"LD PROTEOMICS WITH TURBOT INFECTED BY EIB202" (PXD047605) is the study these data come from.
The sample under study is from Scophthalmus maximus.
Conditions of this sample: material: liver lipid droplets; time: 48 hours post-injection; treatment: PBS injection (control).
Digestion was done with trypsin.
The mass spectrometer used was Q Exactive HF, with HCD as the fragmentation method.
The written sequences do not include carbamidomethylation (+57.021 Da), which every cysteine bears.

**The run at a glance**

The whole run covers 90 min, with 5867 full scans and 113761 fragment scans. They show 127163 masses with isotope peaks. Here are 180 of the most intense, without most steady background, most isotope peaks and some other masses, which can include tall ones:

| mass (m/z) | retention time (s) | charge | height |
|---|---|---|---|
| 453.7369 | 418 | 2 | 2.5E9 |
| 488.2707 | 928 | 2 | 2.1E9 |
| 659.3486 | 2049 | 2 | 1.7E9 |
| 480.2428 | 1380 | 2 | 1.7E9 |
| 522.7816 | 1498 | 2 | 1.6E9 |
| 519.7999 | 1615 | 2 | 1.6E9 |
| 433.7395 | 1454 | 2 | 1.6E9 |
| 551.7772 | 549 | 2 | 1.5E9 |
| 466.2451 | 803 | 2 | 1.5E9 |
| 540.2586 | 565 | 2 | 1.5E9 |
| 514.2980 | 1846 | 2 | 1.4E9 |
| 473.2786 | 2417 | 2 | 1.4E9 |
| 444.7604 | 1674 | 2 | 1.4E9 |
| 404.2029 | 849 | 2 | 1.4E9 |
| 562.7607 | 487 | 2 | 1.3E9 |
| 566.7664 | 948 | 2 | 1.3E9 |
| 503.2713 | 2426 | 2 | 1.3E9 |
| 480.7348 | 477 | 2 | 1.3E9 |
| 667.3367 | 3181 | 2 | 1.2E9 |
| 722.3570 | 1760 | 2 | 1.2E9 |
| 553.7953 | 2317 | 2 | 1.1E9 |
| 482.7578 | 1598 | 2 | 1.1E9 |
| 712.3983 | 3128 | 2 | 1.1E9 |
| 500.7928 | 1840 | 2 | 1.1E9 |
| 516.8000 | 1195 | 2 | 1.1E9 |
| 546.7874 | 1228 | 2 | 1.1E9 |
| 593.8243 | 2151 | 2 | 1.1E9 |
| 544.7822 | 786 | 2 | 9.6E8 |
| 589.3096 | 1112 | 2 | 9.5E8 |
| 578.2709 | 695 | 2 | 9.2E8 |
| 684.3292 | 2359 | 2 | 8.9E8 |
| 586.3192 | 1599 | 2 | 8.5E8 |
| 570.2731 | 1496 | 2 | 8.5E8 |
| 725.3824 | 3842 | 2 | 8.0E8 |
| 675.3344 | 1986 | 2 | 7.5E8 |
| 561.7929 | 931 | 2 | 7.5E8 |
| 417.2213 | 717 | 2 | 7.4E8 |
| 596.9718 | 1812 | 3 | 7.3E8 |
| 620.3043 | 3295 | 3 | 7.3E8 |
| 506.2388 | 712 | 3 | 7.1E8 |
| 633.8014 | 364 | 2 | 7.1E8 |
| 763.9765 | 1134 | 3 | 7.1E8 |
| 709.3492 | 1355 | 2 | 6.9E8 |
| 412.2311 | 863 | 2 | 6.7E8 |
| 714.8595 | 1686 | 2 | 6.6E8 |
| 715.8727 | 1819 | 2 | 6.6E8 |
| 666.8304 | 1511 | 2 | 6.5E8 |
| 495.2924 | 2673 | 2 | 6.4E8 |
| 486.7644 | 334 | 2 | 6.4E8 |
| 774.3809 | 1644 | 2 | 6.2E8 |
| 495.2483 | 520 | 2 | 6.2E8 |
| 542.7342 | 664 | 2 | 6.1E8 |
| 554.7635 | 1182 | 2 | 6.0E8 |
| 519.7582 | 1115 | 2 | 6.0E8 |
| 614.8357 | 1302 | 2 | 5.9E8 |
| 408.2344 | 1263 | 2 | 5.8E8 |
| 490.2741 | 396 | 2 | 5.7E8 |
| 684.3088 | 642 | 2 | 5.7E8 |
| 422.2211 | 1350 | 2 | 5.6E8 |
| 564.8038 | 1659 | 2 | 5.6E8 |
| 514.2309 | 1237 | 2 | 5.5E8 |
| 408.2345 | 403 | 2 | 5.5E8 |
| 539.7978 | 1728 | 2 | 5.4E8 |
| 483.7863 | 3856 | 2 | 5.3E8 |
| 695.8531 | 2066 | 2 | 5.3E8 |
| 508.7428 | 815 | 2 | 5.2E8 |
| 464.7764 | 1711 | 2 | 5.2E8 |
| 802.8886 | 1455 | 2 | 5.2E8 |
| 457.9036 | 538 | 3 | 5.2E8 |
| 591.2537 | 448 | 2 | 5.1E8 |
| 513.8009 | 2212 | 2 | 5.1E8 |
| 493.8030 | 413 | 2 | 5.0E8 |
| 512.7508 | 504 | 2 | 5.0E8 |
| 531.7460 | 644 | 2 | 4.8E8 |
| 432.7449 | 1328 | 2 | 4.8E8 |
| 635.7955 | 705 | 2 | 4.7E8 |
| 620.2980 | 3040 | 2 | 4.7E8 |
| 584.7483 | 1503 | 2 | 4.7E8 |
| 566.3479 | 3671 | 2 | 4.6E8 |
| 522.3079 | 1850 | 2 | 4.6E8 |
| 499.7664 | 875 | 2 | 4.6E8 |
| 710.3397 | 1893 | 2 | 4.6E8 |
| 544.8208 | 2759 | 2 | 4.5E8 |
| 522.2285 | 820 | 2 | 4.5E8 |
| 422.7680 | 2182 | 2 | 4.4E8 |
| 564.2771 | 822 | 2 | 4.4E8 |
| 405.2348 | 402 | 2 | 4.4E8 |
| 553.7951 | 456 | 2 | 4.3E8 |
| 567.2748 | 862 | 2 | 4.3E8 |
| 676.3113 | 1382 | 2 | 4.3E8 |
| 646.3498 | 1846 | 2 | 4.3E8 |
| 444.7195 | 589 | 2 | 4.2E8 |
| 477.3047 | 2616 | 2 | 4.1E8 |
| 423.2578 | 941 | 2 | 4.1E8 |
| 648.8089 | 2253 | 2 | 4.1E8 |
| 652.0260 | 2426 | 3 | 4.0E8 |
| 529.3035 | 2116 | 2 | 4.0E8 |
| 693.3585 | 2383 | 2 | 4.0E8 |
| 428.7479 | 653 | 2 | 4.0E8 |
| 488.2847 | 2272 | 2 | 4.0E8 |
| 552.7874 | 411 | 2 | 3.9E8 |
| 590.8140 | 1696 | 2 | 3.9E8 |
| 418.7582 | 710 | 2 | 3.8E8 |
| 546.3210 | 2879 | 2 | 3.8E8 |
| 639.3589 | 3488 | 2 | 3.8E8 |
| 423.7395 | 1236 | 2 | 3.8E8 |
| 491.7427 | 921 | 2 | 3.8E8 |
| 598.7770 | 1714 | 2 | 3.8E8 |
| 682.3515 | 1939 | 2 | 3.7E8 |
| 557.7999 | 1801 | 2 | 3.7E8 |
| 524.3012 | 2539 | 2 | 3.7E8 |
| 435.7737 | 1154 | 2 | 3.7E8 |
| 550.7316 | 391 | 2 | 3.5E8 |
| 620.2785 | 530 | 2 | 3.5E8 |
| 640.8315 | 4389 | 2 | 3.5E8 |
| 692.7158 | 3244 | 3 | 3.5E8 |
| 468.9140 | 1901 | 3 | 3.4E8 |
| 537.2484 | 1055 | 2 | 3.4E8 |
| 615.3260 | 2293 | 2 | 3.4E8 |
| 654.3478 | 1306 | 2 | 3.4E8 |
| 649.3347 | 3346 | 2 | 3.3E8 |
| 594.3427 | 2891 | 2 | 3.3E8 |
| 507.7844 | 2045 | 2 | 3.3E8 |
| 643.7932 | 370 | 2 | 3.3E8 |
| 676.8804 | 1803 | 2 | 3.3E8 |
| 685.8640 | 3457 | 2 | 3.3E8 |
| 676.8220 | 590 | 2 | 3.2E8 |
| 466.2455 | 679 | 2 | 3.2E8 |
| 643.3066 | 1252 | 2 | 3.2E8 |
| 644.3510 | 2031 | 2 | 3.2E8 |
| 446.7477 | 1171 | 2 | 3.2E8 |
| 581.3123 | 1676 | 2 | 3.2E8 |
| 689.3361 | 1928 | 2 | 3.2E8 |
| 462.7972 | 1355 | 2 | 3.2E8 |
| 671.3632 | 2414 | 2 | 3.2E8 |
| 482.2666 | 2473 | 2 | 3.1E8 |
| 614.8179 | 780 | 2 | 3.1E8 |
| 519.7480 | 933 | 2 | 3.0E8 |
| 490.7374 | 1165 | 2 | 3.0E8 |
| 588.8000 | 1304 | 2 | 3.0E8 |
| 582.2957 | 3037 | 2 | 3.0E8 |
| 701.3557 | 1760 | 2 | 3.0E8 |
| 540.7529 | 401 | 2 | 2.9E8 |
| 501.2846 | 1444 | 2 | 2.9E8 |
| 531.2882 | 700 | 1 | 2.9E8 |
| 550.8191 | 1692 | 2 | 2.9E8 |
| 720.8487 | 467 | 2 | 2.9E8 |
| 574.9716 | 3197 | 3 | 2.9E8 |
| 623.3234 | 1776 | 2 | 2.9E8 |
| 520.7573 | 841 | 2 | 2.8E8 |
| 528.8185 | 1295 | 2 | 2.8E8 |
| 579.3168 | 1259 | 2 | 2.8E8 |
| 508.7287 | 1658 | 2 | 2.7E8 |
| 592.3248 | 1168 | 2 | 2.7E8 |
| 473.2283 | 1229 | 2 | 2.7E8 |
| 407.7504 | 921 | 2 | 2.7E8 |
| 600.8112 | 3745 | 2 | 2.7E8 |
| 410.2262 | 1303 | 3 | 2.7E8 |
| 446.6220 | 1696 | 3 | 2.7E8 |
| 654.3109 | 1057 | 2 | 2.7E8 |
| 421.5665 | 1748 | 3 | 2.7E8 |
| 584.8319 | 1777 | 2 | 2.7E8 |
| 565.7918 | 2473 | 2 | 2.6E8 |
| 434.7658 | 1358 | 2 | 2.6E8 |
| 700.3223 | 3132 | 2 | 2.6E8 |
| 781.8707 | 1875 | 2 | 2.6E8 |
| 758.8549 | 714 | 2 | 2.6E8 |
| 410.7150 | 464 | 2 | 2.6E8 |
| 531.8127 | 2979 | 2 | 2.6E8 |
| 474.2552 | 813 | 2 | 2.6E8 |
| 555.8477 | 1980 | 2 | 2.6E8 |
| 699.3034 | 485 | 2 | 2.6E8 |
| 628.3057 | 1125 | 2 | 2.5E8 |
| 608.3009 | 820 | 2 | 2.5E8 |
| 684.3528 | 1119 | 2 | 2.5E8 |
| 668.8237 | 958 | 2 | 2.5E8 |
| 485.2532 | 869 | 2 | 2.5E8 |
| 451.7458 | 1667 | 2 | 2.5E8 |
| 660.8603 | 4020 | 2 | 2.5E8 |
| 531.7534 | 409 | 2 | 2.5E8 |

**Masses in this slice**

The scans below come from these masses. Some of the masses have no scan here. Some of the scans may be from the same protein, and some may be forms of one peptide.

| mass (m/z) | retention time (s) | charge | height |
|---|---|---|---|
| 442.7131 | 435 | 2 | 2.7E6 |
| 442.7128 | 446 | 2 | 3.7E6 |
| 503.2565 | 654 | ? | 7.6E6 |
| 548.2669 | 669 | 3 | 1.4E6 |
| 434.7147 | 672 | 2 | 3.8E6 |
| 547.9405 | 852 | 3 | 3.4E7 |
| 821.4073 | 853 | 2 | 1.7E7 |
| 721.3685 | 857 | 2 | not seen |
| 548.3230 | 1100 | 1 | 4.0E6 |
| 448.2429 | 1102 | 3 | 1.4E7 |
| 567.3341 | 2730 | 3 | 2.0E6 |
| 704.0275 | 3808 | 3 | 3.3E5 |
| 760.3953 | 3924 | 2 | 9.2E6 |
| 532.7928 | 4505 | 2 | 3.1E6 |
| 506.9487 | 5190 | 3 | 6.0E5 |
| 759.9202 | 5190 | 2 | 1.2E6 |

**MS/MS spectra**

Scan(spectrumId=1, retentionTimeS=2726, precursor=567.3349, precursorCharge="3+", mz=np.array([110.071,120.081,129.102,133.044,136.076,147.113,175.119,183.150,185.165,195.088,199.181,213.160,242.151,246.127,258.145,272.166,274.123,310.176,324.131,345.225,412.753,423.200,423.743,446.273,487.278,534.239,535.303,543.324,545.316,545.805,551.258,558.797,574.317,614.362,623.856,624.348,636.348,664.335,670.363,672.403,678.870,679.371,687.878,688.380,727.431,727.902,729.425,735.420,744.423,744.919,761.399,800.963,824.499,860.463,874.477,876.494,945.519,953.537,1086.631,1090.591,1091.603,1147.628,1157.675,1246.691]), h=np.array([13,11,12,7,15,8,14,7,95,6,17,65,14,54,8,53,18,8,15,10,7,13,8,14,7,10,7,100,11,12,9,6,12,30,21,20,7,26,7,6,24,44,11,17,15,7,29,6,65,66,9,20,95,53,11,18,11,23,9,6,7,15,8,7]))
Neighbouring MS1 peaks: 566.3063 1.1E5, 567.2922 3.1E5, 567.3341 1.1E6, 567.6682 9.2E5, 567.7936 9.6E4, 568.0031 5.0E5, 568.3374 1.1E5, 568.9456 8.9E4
Fragment ions: imm H (110.071), y1 (175.119), a2 (185.165), int. GH (195.088), b2 (213.160), int. IQ (242.151), y5^2 (272.166), int. GHE (324.131), y3 (345.225), y8^2 (412.753), int. VGHE (423.200), y4 (446.273), b9^2 (487.278), b10-17^2 (535.303), y5 (543.324), y10^2 (545.805), y11^2 (574.317), y6 (614.362), y13-18^2 (678.870), y13-17^2 (679.371), y13^2 (687.878), y13^2 isotope (688.380), y14-18^2 (735.420), y14^2 (744.423), y14^2 isotope (744.919), y15^2 (800.963), y8 (824.499), b8 (876.494), y9 (953.537), b10 (1086.631), y11 (1147.628), b11 (1157.675), y12 (1246.691)
Proposed sequence: VLIQVGHEPLAPTLGR
Reliability: confident
From: Mitochondrial carrier-like 2 (F2P81_005012, A0A6A4TEP1)

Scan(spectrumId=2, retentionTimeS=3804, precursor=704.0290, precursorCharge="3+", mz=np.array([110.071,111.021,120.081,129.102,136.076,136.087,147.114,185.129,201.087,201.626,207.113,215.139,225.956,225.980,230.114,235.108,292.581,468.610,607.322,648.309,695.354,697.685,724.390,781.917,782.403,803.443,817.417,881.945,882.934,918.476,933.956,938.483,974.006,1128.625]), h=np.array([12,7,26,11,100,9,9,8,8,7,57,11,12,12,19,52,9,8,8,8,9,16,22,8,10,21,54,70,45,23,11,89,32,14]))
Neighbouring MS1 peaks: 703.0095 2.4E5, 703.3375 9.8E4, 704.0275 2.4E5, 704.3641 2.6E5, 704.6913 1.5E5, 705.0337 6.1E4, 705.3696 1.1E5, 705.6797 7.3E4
Fragment ions: imm Y (136.076), int. AL (185.129), int. EA (201.087), a2 (207.113), b2 (235.108), y11^2 (724.390), y12^2 (781.917), y6 (803.443), y13^2 (817.417), y14^2 (881.945), y7 (918.476), y15^2 (938.483), y16^2 (974.006), y9 (1128.625)
Proposed sequence: YALEADRYPLDCLELIR
Reliability: confident
From: Phosphatidylinositol glycan anchor biosynthesis class U protein (pigu, A0A8D3DLW6)

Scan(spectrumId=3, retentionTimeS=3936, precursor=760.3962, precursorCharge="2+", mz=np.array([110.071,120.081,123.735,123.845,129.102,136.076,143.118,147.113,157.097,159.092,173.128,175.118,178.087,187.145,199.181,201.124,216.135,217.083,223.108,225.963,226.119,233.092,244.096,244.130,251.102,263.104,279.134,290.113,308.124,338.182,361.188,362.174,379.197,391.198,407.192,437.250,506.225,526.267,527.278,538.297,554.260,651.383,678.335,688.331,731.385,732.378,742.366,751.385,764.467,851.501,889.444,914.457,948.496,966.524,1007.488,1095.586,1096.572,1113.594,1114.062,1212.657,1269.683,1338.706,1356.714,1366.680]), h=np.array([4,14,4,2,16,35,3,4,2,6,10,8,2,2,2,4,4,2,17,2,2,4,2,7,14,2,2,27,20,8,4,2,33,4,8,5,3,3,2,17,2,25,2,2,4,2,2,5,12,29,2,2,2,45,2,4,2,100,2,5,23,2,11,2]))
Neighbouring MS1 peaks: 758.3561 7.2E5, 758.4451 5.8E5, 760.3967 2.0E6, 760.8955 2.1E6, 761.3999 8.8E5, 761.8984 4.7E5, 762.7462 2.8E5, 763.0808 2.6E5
Fragment ions: imm F (120.081), int. GV-28 (129.102), imm Y (136.076), int. GV (157.097), int. SI-28 (173.128), y1 (175.118), int. SI (201.124), a2 (223.108), int. SGV-18 (226.119), b2-18 (233.092), int. SGV (244.130), b2 (251.102), int. FD (263.104), b3-18 (290.113), b3 (308.124), y2 (338.182), int. VFD (362.174), a4 (379.197), int. SGVF (391.198), b4 (407.192), y3 (437.250), a5 (526.267), y4 (538.297), b5 (554.260), y5 (651.383), precursor-18^2 (751.385), y6 (764.467), y7 (851.501), y8 (966.524), y9-18 (1095.586), y9-17 (1096.572), y9 (1113.594), y10 (1212.657), y11 (1269.683), y12-18 (1338.706), y12 (1356.714)
Proposed sequence: YSGVFDSIITVYR
Reliability: confident
From: Mitochondrial carrier-like 2 (F2P81_005012, A0A6A4TEP1)

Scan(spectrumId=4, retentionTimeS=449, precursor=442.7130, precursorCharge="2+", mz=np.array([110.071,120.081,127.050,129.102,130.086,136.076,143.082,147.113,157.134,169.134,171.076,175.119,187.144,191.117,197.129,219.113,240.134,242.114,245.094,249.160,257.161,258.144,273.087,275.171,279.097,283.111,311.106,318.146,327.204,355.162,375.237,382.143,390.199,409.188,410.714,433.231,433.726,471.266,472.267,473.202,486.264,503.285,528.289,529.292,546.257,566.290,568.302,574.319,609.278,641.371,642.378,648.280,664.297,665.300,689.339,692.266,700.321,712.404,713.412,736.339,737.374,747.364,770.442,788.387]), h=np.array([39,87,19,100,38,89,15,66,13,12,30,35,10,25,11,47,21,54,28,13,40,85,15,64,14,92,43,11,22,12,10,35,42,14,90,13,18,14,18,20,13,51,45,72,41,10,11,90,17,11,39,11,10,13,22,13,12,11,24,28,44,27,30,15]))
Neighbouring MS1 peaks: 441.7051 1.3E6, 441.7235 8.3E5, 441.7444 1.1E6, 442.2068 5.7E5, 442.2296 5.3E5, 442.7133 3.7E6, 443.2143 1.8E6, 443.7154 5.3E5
Fragment ions: y1-18 (129.102), y1-17 (130.086), imm Y (136.076), y1 (147.113), y2-18 (257.161), y2-17 (258.144), y2 (275.171), a2 (283.111), b2 (311.106), b3-64 (318.146), b3 (382.143), y3 (390.199), precursor-64^2 (410.714), y4 (503.285), b5-64 (546.257), y5 (574.319)
Proposed sequence: M(ox)YAIDQK
Reliability: confident
From: Mitochondrial carrier-like 2 (F2P81_005012, A0A6A4TEP1)

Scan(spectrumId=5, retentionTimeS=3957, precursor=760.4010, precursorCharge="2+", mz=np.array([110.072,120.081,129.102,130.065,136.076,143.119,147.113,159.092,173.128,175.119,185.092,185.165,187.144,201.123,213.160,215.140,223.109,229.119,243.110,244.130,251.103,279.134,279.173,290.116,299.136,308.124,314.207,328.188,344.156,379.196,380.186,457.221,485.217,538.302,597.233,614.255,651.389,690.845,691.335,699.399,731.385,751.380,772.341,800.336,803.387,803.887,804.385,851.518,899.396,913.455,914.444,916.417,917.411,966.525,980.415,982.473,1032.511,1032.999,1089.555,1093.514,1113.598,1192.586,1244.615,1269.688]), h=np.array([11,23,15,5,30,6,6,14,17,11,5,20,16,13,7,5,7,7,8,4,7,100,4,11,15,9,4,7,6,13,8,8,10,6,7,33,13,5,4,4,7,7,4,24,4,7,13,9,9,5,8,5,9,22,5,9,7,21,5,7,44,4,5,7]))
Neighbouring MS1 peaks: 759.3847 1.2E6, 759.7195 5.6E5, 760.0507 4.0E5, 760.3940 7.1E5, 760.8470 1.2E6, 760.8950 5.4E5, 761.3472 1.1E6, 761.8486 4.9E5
Same precursor as scan 3 and at about the same time. Recurring here: scan 3's b2, b3, y1, y4, y5, y8, y9 and y11.
Fragment ions: imm F (120.081), imm Y (136.076), y1 (175.119), a2 (223.109), int. SGV (244.130), b2 (251.103), b3-18 (290.116), b3 (308.124), int. SII (314.207), y4 (538.302), y5 (651.389), precursor-18^2 (751.380), y8 (966.525), y9 (1113.598), y11 (1269.688)
Proposed sequence: YSGVFDSIITVYR
Reliability: fairly confident
From: Mitochondrial carrier-like 2 (F2P81_005012, A0A6A4TEP1)

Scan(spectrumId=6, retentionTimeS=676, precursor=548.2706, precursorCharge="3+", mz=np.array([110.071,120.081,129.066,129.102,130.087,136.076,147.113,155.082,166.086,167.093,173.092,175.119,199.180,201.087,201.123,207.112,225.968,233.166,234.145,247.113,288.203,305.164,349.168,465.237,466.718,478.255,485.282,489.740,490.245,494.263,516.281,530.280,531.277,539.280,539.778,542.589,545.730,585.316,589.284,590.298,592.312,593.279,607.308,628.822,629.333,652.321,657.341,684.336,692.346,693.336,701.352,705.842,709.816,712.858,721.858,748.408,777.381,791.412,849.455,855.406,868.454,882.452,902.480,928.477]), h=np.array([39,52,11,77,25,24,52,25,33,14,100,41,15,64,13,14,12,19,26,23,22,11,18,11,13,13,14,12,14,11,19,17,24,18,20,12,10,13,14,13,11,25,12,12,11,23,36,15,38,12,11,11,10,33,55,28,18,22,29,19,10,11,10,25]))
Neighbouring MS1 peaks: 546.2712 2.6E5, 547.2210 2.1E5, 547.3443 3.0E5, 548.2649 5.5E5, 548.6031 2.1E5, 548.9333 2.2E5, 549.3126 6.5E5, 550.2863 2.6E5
Fragment ions: imm H (110.071), y1-18 (129.102), y1-17 (130.087), y1 (147.113), a2 (173.092), b2 (201.087), y4 (478.255), precursor-17^3 (542.589), y10^2 (585.316), y5 (593.279), y11^2 (628.822), y12^2 (657.341), y6 (692.346), y13-18^2 (712.858), y13^2 (721.858), y14-18^2 (777.381), y7 (791.412), y8 (928.477)
Proposed sequence: AEEGSLQHVVN(deam)ETTK
Reliability: confident
From: Mitochondrial carrier-like 2 (F2P81_005012, A0A6A4TEP1)

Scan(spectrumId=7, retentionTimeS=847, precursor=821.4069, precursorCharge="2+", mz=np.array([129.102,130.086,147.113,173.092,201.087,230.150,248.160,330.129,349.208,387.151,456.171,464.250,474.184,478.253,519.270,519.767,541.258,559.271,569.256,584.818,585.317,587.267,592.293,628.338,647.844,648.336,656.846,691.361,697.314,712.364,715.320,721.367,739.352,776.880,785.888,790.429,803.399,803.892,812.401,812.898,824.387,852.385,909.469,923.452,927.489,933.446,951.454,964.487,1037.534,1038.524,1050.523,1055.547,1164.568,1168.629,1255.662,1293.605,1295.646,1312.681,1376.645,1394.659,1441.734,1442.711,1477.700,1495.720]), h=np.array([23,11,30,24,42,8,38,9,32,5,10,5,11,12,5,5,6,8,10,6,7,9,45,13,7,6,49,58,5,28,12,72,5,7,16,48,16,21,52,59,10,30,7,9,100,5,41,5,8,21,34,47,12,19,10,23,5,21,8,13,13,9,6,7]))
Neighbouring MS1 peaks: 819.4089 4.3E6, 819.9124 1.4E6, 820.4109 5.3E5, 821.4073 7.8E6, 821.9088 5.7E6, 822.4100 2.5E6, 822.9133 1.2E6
Compared with scan 6, the neutral mass is about 0.99 Da lighter. The peaks in common include scan 6's b2, y1 and y4. Moved by the same mass, divided by the ion's charge: that scan's y5 to 592.293, y6 to 691.361, y7 to 790.429, y8 to 927.489, y10^2 to 584.818.
Fragment ions: y1-18 (129.102), y1-17 (130.086), y1 (147.113), a2 (173.092), b2 (201.087), y2-18 (230.150), y2 (248.160), b3 (330.129), y3 (349.208), b4 (387.151), b5-18 (456.171), y8^2 (464.250), b5 (474.184), y4 (478.253), y9-18^2 (519.270), y9-17^2 (519.767), a6 (559.271), b6-18 (569.256), y10^2 (584.818), y10^2 isotope (585.317), b6 (587.267), y5 (592.293), y11^2 (628.338), y12-18^2 (647.844), y12-17^2 (648.336), y12^2 (656.846), y6 (691.361), b7-18 (697.314), y13-18^2 (712.364), b7 (715.320), y13^2 (721.367), b14-18^2 (739.352), y14-18^2 (776.880), y14^2 (785.888), y7 (790.429), precursor-18^2 (812.401), precursor-17^2 (812.898), a8 (824.387), b8 (852.385), a9 (923.452), y8 (927.489), b9-18 (933.446), b9 (951.454), y9-18 (1037.534), y9-17 (1038.524), b10 (1050.523), y9 (1055.547), b11 (1164.568), y10 (1168.629), y11 (1255.662), b12 (1293.605), y12 (1312.681), b13-18 (1376.645), b13 (1394.659), y13 (1441.734), b14-18 (1477.700)
Proposed sequence: AEEGSLQHVVNETTK
Reliability: confident
From: Mitochondrial carrier-like 2 (F2P81_005012, A0A6A4TEP1)

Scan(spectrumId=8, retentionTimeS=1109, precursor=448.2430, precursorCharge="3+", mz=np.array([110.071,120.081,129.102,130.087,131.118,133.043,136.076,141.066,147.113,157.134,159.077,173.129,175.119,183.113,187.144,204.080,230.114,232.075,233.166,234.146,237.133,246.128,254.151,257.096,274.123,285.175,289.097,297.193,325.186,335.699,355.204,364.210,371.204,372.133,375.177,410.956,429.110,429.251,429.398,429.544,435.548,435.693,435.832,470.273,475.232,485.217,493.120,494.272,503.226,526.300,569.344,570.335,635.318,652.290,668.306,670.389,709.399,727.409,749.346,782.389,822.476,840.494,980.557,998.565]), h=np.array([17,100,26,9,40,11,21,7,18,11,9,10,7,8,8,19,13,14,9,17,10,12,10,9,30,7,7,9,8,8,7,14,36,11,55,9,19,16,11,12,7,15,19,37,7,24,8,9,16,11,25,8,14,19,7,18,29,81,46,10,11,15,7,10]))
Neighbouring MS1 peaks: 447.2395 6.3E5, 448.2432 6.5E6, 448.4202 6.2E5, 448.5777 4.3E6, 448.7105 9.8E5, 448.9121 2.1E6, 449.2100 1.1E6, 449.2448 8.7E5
Fragment ions: imm H (110.071), y1-18 (129.102), y1-17 (130.087), imm C(cam) (133.043), int. GT-18 (141.066), y1 (147.113), int. GT (159.077), int. CA-28 (204.080), int. AGT (230.114), int. CA (232.075), y2 (234.146), int. VH (237.133), a2 (246.128), b2 (274.123), y5^2 (285.175), int. CAG (289.097), y6^2 (335.699), y7-18^2 (355.204), y7^2 (364.210), y3 (371.204), y4 (470.273), a5 (475.232), b5-18 (485.217), b5 (503.226), y11-18^2 (526.300), y5 (569.344), y6 (670.389), y7-18 (709.399), y7 (727.409), y8-18 (822.476), y8 (840.494), y10-18 (980.557), y10 (998.565)
Proposed sequence: LCAGTIGTVVHSK
Reliability: confident
From: Mitochondrial carrier-like 2 (F2P81_005012, A0A6A4TEP1)

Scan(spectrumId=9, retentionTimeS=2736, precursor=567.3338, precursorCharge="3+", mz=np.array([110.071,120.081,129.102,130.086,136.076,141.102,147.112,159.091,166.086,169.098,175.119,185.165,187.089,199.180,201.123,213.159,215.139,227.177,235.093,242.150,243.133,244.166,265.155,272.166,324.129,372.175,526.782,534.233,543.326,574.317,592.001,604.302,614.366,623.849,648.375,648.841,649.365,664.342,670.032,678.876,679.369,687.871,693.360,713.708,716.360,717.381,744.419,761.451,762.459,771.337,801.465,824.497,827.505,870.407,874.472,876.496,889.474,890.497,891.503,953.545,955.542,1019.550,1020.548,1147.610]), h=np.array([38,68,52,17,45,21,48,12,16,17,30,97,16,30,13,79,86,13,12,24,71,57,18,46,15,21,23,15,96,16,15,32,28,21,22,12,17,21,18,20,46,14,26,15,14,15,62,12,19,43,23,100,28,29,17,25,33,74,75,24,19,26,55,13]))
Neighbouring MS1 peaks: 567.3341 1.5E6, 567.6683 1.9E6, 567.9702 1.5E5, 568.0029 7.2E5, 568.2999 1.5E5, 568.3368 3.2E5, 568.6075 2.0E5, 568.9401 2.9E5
The same precursor as scan 1 and at about the same time. Shared peaks include scan 1's y5^2, y6, y8, y9, y11, y11^2, y13^2 and y14^2.
Fragment ions: imm H (110.071), y1 (175.119), a2 (185.165), b2 (213.159), y5^2 (272.166), int. GHE (324.129), y5 (543.326), y11^2 (574.317), y6 (614.366), y12^2 (623.849), y13-18^2 (678.876), y13-17^2 (679.369), y13^2 (687.871), y14^2 (744.419), y8 (824.497), b8 (876.496), y9 (953.545), b9-18 (955.542), y11 (1147.610)
Proposed sequence: VLIQVGHEPLAPTLGR
Reliability: confident
From: Mitochondrial carrier-like 2 (F2P81_005012, A0A6A4TEP1)
Further peaks fit a co-eluting peptide: IEELQM(ox)LLK (2+, m/z 566.82): y1 (147.112), b2 (243.133), b3 (372.175), y5 (648.375), y7 (890.497), y8 (1019.550)

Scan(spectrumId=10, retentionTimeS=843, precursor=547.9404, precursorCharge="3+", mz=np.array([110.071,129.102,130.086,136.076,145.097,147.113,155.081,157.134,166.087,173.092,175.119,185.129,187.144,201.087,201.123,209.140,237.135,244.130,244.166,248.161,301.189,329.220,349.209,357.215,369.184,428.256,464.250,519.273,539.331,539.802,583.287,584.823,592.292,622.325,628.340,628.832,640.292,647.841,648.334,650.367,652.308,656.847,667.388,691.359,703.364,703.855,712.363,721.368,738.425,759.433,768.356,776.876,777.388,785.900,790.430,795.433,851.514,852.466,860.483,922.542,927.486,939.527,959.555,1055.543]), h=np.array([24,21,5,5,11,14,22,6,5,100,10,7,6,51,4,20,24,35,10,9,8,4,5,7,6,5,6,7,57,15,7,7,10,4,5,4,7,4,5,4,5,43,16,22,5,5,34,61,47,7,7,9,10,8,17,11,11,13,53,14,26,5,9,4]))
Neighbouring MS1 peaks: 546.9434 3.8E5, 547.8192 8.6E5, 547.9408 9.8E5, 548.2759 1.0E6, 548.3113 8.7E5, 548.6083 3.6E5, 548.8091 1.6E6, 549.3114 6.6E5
The same neutral mass as scan 7, at another charge and at about the same time. Shared peaks include that scan's y8, y8^2, y9, y10^2, y11^2, y12^2, y13^2 and y14^2.
Fragment ions: imm H (110.071), y1-18 (129.102), y1-17 (130.086), y1 (147.113), a2 (173.092), b2 (201.087), int. SL (201.123), int. HV-28 (209.140), int. HV (237.135), y2 (248.161), y3 (349.209), y8^2 (464.250), y9-18^2 (519.273), y10^2 (584.823), y5 (592.292), y11^2 (628.340), y12-18^2 (647.841), y12-17^2 (648.334), y12^2 (656.847), y6 (691.359), y13-18^2 (712.363), y13^2 (721.368), y14-18^2 (776.876), y14-17^2 (777.388), y14^2 (785.900), y7 (790.430), y8 (927.486), y9 (1055.543)
Proposed sequence: AEEGSLQHVVNETTK
Reliability: confident
From: Mitochondrial carrier-like 2 (F2P81_005012, A0A6A4TEP1)
Further peaks fit a co-eluting peptide: TAAIAQPAPVR (2+, m/z 547.82): y1 (175.119), b3 (244.130), b4 (357.215), y5 (539.331), y6 (667.388), y7 (738.425), y8 (851.514), y9 (922.542)

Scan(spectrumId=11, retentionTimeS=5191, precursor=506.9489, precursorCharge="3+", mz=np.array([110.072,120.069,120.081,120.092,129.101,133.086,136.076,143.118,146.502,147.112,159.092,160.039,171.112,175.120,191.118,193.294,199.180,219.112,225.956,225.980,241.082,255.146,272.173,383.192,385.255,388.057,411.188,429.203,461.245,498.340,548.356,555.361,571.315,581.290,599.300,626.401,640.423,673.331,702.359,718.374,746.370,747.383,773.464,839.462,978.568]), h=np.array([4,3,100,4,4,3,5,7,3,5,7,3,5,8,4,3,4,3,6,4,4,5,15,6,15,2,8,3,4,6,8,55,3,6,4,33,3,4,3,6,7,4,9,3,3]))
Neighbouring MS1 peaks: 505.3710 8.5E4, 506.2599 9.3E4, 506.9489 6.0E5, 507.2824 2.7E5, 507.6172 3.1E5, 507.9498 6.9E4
Fragment ions: imm F (120.081), int. GI-28 (143.118), int. GI (171.112), y1 (175.120), int. FA-28 (191.118), int. FA (219.112), b2-18 (241.082), y2-17 (255.146), y2 (272.173), y3 (385.255), b4-18 (411.188), b4 (429.203), y4 (498.340), y5 (555.361), b6-18 (581.290), b6 (599.300), y6 (626.401), a7 (718.374), b7 (746.370), y7 (773.464)
Proposed sequence: EEGILGFFAGLIPR
Reliability: confident
From: Mitochondrial carrier-like 2 (F2P81_005012, A0A6A4TEP1)

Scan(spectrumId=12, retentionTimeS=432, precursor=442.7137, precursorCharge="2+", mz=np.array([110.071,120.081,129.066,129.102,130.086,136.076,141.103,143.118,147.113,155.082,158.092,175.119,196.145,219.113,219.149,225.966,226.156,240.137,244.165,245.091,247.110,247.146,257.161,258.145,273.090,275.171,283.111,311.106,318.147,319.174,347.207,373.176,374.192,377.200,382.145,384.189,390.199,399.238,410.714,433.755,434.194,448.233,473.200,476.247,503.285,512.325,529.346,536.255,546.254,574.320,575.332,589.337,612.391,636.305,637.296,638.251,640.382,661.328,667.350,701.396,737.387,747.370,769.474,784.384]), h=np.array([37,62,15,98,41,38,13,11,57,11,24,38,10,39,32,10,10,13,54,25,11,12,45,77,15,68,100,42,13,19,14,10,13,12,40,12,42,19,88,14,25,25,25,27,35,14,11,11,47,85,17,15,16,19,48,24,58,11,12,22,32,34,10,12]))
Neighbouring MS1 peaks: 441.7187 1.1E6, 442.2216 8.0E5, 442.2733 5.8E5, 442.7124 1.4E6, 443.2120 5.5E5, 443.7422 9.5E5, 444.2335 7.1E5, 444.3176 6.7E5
Same precursor as scan 4 and at about the same time. The peaks in common include scan 4's b2, b3, y1, y2, y3, y4 and y5.
Fragment ions: y1-18 (129.102), y1-17 (130.086), imm Y (136.076), y1 (147.113), b2-64 (247.110), y2-18 (257.161), y2-17 (258.145), y2 (275.171), a2 (283.111), b2 (311.106), b3-64 (318.147), y3-17 (373.176), b3 (382.145), y3 (390.199), precursor-64^2 (410.714), y4 (503.285), b5-64 (546.254), y5 (574.320), y6 (737.387)
Proposed sequence: M(ox)YAIDQK
Reliability: confident
From: Mitochondrial carrier-like 2 (F2P81_005012, A0A6A4TEP1)

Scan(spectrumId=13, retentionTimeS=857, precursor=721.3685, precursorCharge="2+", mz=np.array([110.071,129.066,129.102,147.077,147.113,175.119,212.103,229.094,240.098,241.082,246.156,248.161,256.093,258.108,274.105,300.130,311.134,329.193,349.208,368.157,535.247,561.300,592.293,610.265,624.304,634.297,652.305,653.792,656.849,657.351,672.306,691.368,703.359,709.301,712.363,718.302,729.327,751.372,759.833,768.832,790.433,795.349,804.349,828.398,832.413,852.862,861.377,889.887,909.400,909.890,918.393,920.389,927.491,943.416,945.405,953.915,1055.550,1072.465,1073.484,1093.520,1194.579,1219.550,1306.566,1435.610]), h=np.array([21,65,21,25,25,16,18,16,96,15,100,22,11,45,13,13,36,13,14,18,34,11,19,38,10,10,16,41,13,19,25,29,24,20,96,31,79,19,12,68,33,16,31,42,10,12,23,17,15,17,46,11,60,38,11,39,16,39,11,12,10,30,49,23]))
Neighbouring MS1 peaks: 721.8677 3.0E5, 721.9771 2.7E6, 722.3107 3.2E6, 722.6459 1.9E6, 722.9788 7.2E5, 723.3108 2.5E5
Relative to scan 7, the neutral mass is about 200.08 Da lighter. Recurring here: scan 7's y2, y3, y5, y6, y7, y8, y9 and y12^2. Shifted by that mass: that scan's b5 to 274.105 (b3 here), b8 to 652.305 (b6 here), b9 to 751.372 (b7 here), b12 to 1093.520 (b10 here), b13 to 1194.579 (b11 here).
Fragment ions: imm H (110.071), y1-18 (129.102), y1 (147.113), y2 (248.161), b3-18 (256.093), b3 (274.105), y3 (349.208), y5 (592.293), b6-18 (634.297), b6 (652.305), y12^2 (656.849), y12^2 isotope (657.351), y6 (691.368), precursor-18^2 (712.363), b7 (751.372), y7 (790.433), y8 (927.491), y9 (1055.550), b10 (1093.520), b11 (1194.579)
Proposed sequence: EGSLQHVVNETTK
Reliability: confident
From: Mitochondrial carrier-like 2 (F2P81_005012, A0A6A4TEP1)

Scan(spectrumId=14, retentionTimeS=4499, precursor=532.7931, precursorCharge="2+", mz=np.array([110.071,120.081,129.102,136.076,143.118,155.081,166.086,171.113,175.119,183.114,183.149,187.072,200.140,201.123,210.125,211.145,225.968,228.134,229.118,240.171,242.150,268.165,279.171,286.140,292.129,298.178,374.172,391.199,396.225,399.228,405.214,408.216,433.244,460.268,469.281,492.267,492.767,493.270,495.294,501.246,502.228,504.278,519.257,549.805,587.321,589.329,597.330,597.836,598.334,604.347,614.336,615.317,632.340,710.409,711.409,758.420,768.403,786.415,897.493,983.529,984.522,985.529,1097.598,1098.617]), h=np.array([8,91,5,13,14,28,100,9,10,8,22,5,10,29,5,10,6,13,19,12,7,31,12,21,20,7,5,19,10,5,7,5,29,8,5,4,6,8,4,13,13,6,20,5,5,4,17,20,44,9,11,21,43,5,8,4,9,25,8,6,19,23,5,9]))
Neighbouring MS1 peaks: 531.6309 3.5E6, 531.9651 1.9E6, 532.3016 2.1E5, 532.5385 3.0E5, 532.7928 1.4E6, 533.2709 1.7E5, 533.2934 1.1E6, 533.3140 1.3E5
Fragment ions: imm F (120.081), imm Y (136.076), int. GL-28 (143.118), int. PG (155.081), y1 (166.086), int. GL (171.113), int. LP-28 (183.149), a2 (200.140), b2-18 (210.125), int. LP (211.145), b2 (228.134), int. QL (242.150), int. LPG (268.165), y2 (279.171), int. YQ (292.129), b3-17 (374.172), b3 (391.199), int. QLPG (396.225), int. YQL (405.214), y4 (433.244), b4-18 (501.246), b4-17 (502.228), int. VYQL (504.278), b4 (519.257), a5 (604.347), b5-18 (614.336), b5-17 (615.317), b5 (632.340), a7 (758.420), b7-18 (768.403), b7 (786.415)
Proposed sequence: QVYQLPGLF
Reliability: confident
From: Mitochondrial carrier-like 2 (F2P81_005012, A0A6A4TEP1)

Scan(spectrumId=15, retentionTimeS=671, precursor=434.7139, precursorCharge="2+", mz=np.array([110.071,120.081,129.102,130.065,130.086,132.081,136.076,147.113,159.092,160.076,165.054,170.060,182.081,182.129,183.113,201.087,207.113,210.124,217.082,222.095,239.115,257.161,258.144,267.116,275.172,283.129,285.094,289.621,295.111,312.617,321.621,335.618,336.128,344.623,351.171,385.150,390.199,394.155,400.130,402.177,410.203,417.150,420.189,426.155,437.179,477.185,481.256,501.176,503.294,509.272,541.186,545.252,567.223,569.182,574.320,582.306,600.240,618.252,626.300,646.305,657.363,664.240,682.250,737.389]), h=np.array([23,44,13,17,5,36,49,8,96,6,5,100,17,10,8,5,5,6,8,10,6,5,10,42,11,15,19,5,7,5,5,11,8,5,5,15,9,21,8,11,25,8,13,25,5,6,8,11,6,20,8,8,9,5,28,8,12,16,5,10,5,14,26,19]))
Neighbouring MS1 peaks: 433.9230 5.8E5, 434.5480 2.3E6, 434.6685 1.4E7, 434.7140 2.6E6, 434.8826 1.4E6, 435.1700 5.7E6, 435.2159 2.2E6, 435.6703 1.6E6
Compared with scan 4, the neutral mass is about 16.00 Da lighter. Shared peaks include that scan's y1, y2, y3 and y5. Shifted by that mass: that scan's b2 to 295.111.
Fragment ions: y1-18 (129.102), y1-17 (130.086), imm Y (136.076), y1 (147.113), y2-18 (257.161), y2-17 (258.144), a2 (267.116), y2 (275.172), b2 (295.111), y3 (390.199), y5 (574.320), y6 (737.389)
Proposed sequence: MYAIDQK
Reliability: confident
From: Mitochondrial carrier-like 2 (F2P81_005012, A0A6A4TEP1)

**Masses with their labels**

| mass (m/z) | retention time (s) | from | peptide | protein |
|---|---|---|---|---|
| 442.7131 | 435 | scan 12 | M(ox)YAIDQK | Mitochondrial carrier-like 2 (A0A6A4TEP1) |
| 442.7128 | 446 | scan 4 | M(ox)YAIDQK | Mitochondrial carrier-like 2 (A0A6A4TEP1) |
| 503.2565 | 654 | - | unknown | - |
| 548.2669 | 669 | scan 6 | AEEGSLQHVVN(deam)ETTK | Mitochondrial carrier-like 2 (A0A6A4TEP1) |
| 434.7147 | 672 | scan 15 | MYAIDQK | Mitochondrial carrier-like 2 (A0A6A4TEP1) |
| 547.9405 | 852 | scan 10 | AEEGSLQHVVNETTK | Mitochondrial carrier-like 2 (A0A6A4TEP1) |
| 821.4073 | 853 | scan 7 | AEEGSLQHVVNETTK | Mitochondrial carrier-like 2 (A0A6A4TEP1) |
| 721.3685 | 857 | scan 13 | EGSLQHVVNETTK | Mitochondrial carrier-like 2 (A0A6A4TEP1) |
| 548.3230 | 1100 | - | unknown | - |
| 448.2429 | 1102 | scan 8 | LCAGTIGTVVHSK | Mitochondrial carrier-like 2 (A0A6A4TEP1) |
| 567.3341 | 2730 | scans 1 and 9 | VLIQVGHEPLAPTLGR | Mitochondrial carrier-like 2 (A0A6A4TEP1) |
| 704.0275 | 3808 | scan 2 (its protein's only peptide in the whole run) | YALEADRYPLDCLELIR | pigu (rests on one peptide) |
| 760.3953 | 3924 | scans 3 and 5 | YSGVFDSIITVYR | Mitochondrial carrier-like 2 (A0A6A4TEP1) |
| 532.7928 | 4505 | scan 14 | QVYQLPGLF | Mitochondrial carrier-like 2 (A0A6A4TEP1) |
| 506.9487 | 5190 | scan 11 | EEGILGFFAGLIPR | Mitochondrial carrier-like 2 (A0A6A4TEP1) |
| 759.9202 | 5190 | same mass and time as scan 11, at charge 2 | EEGILGFFAGLIPR | Mitochondrial carrier-like 2 (A0A6A4TEP1) |

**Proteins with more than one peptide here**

- Scans 1, 3, 4, 5, 6, 7, 8, 9, 10, 11, 12, 13, 14 and 15: 8 peptides of Mitochondrial carrier-like 2 (F2P81_005012, A0A6A4TEP1). These scans cover residues 26-41, 47-55, 78-90, 101-115, 148-174 and 283-289 of its 292 residues.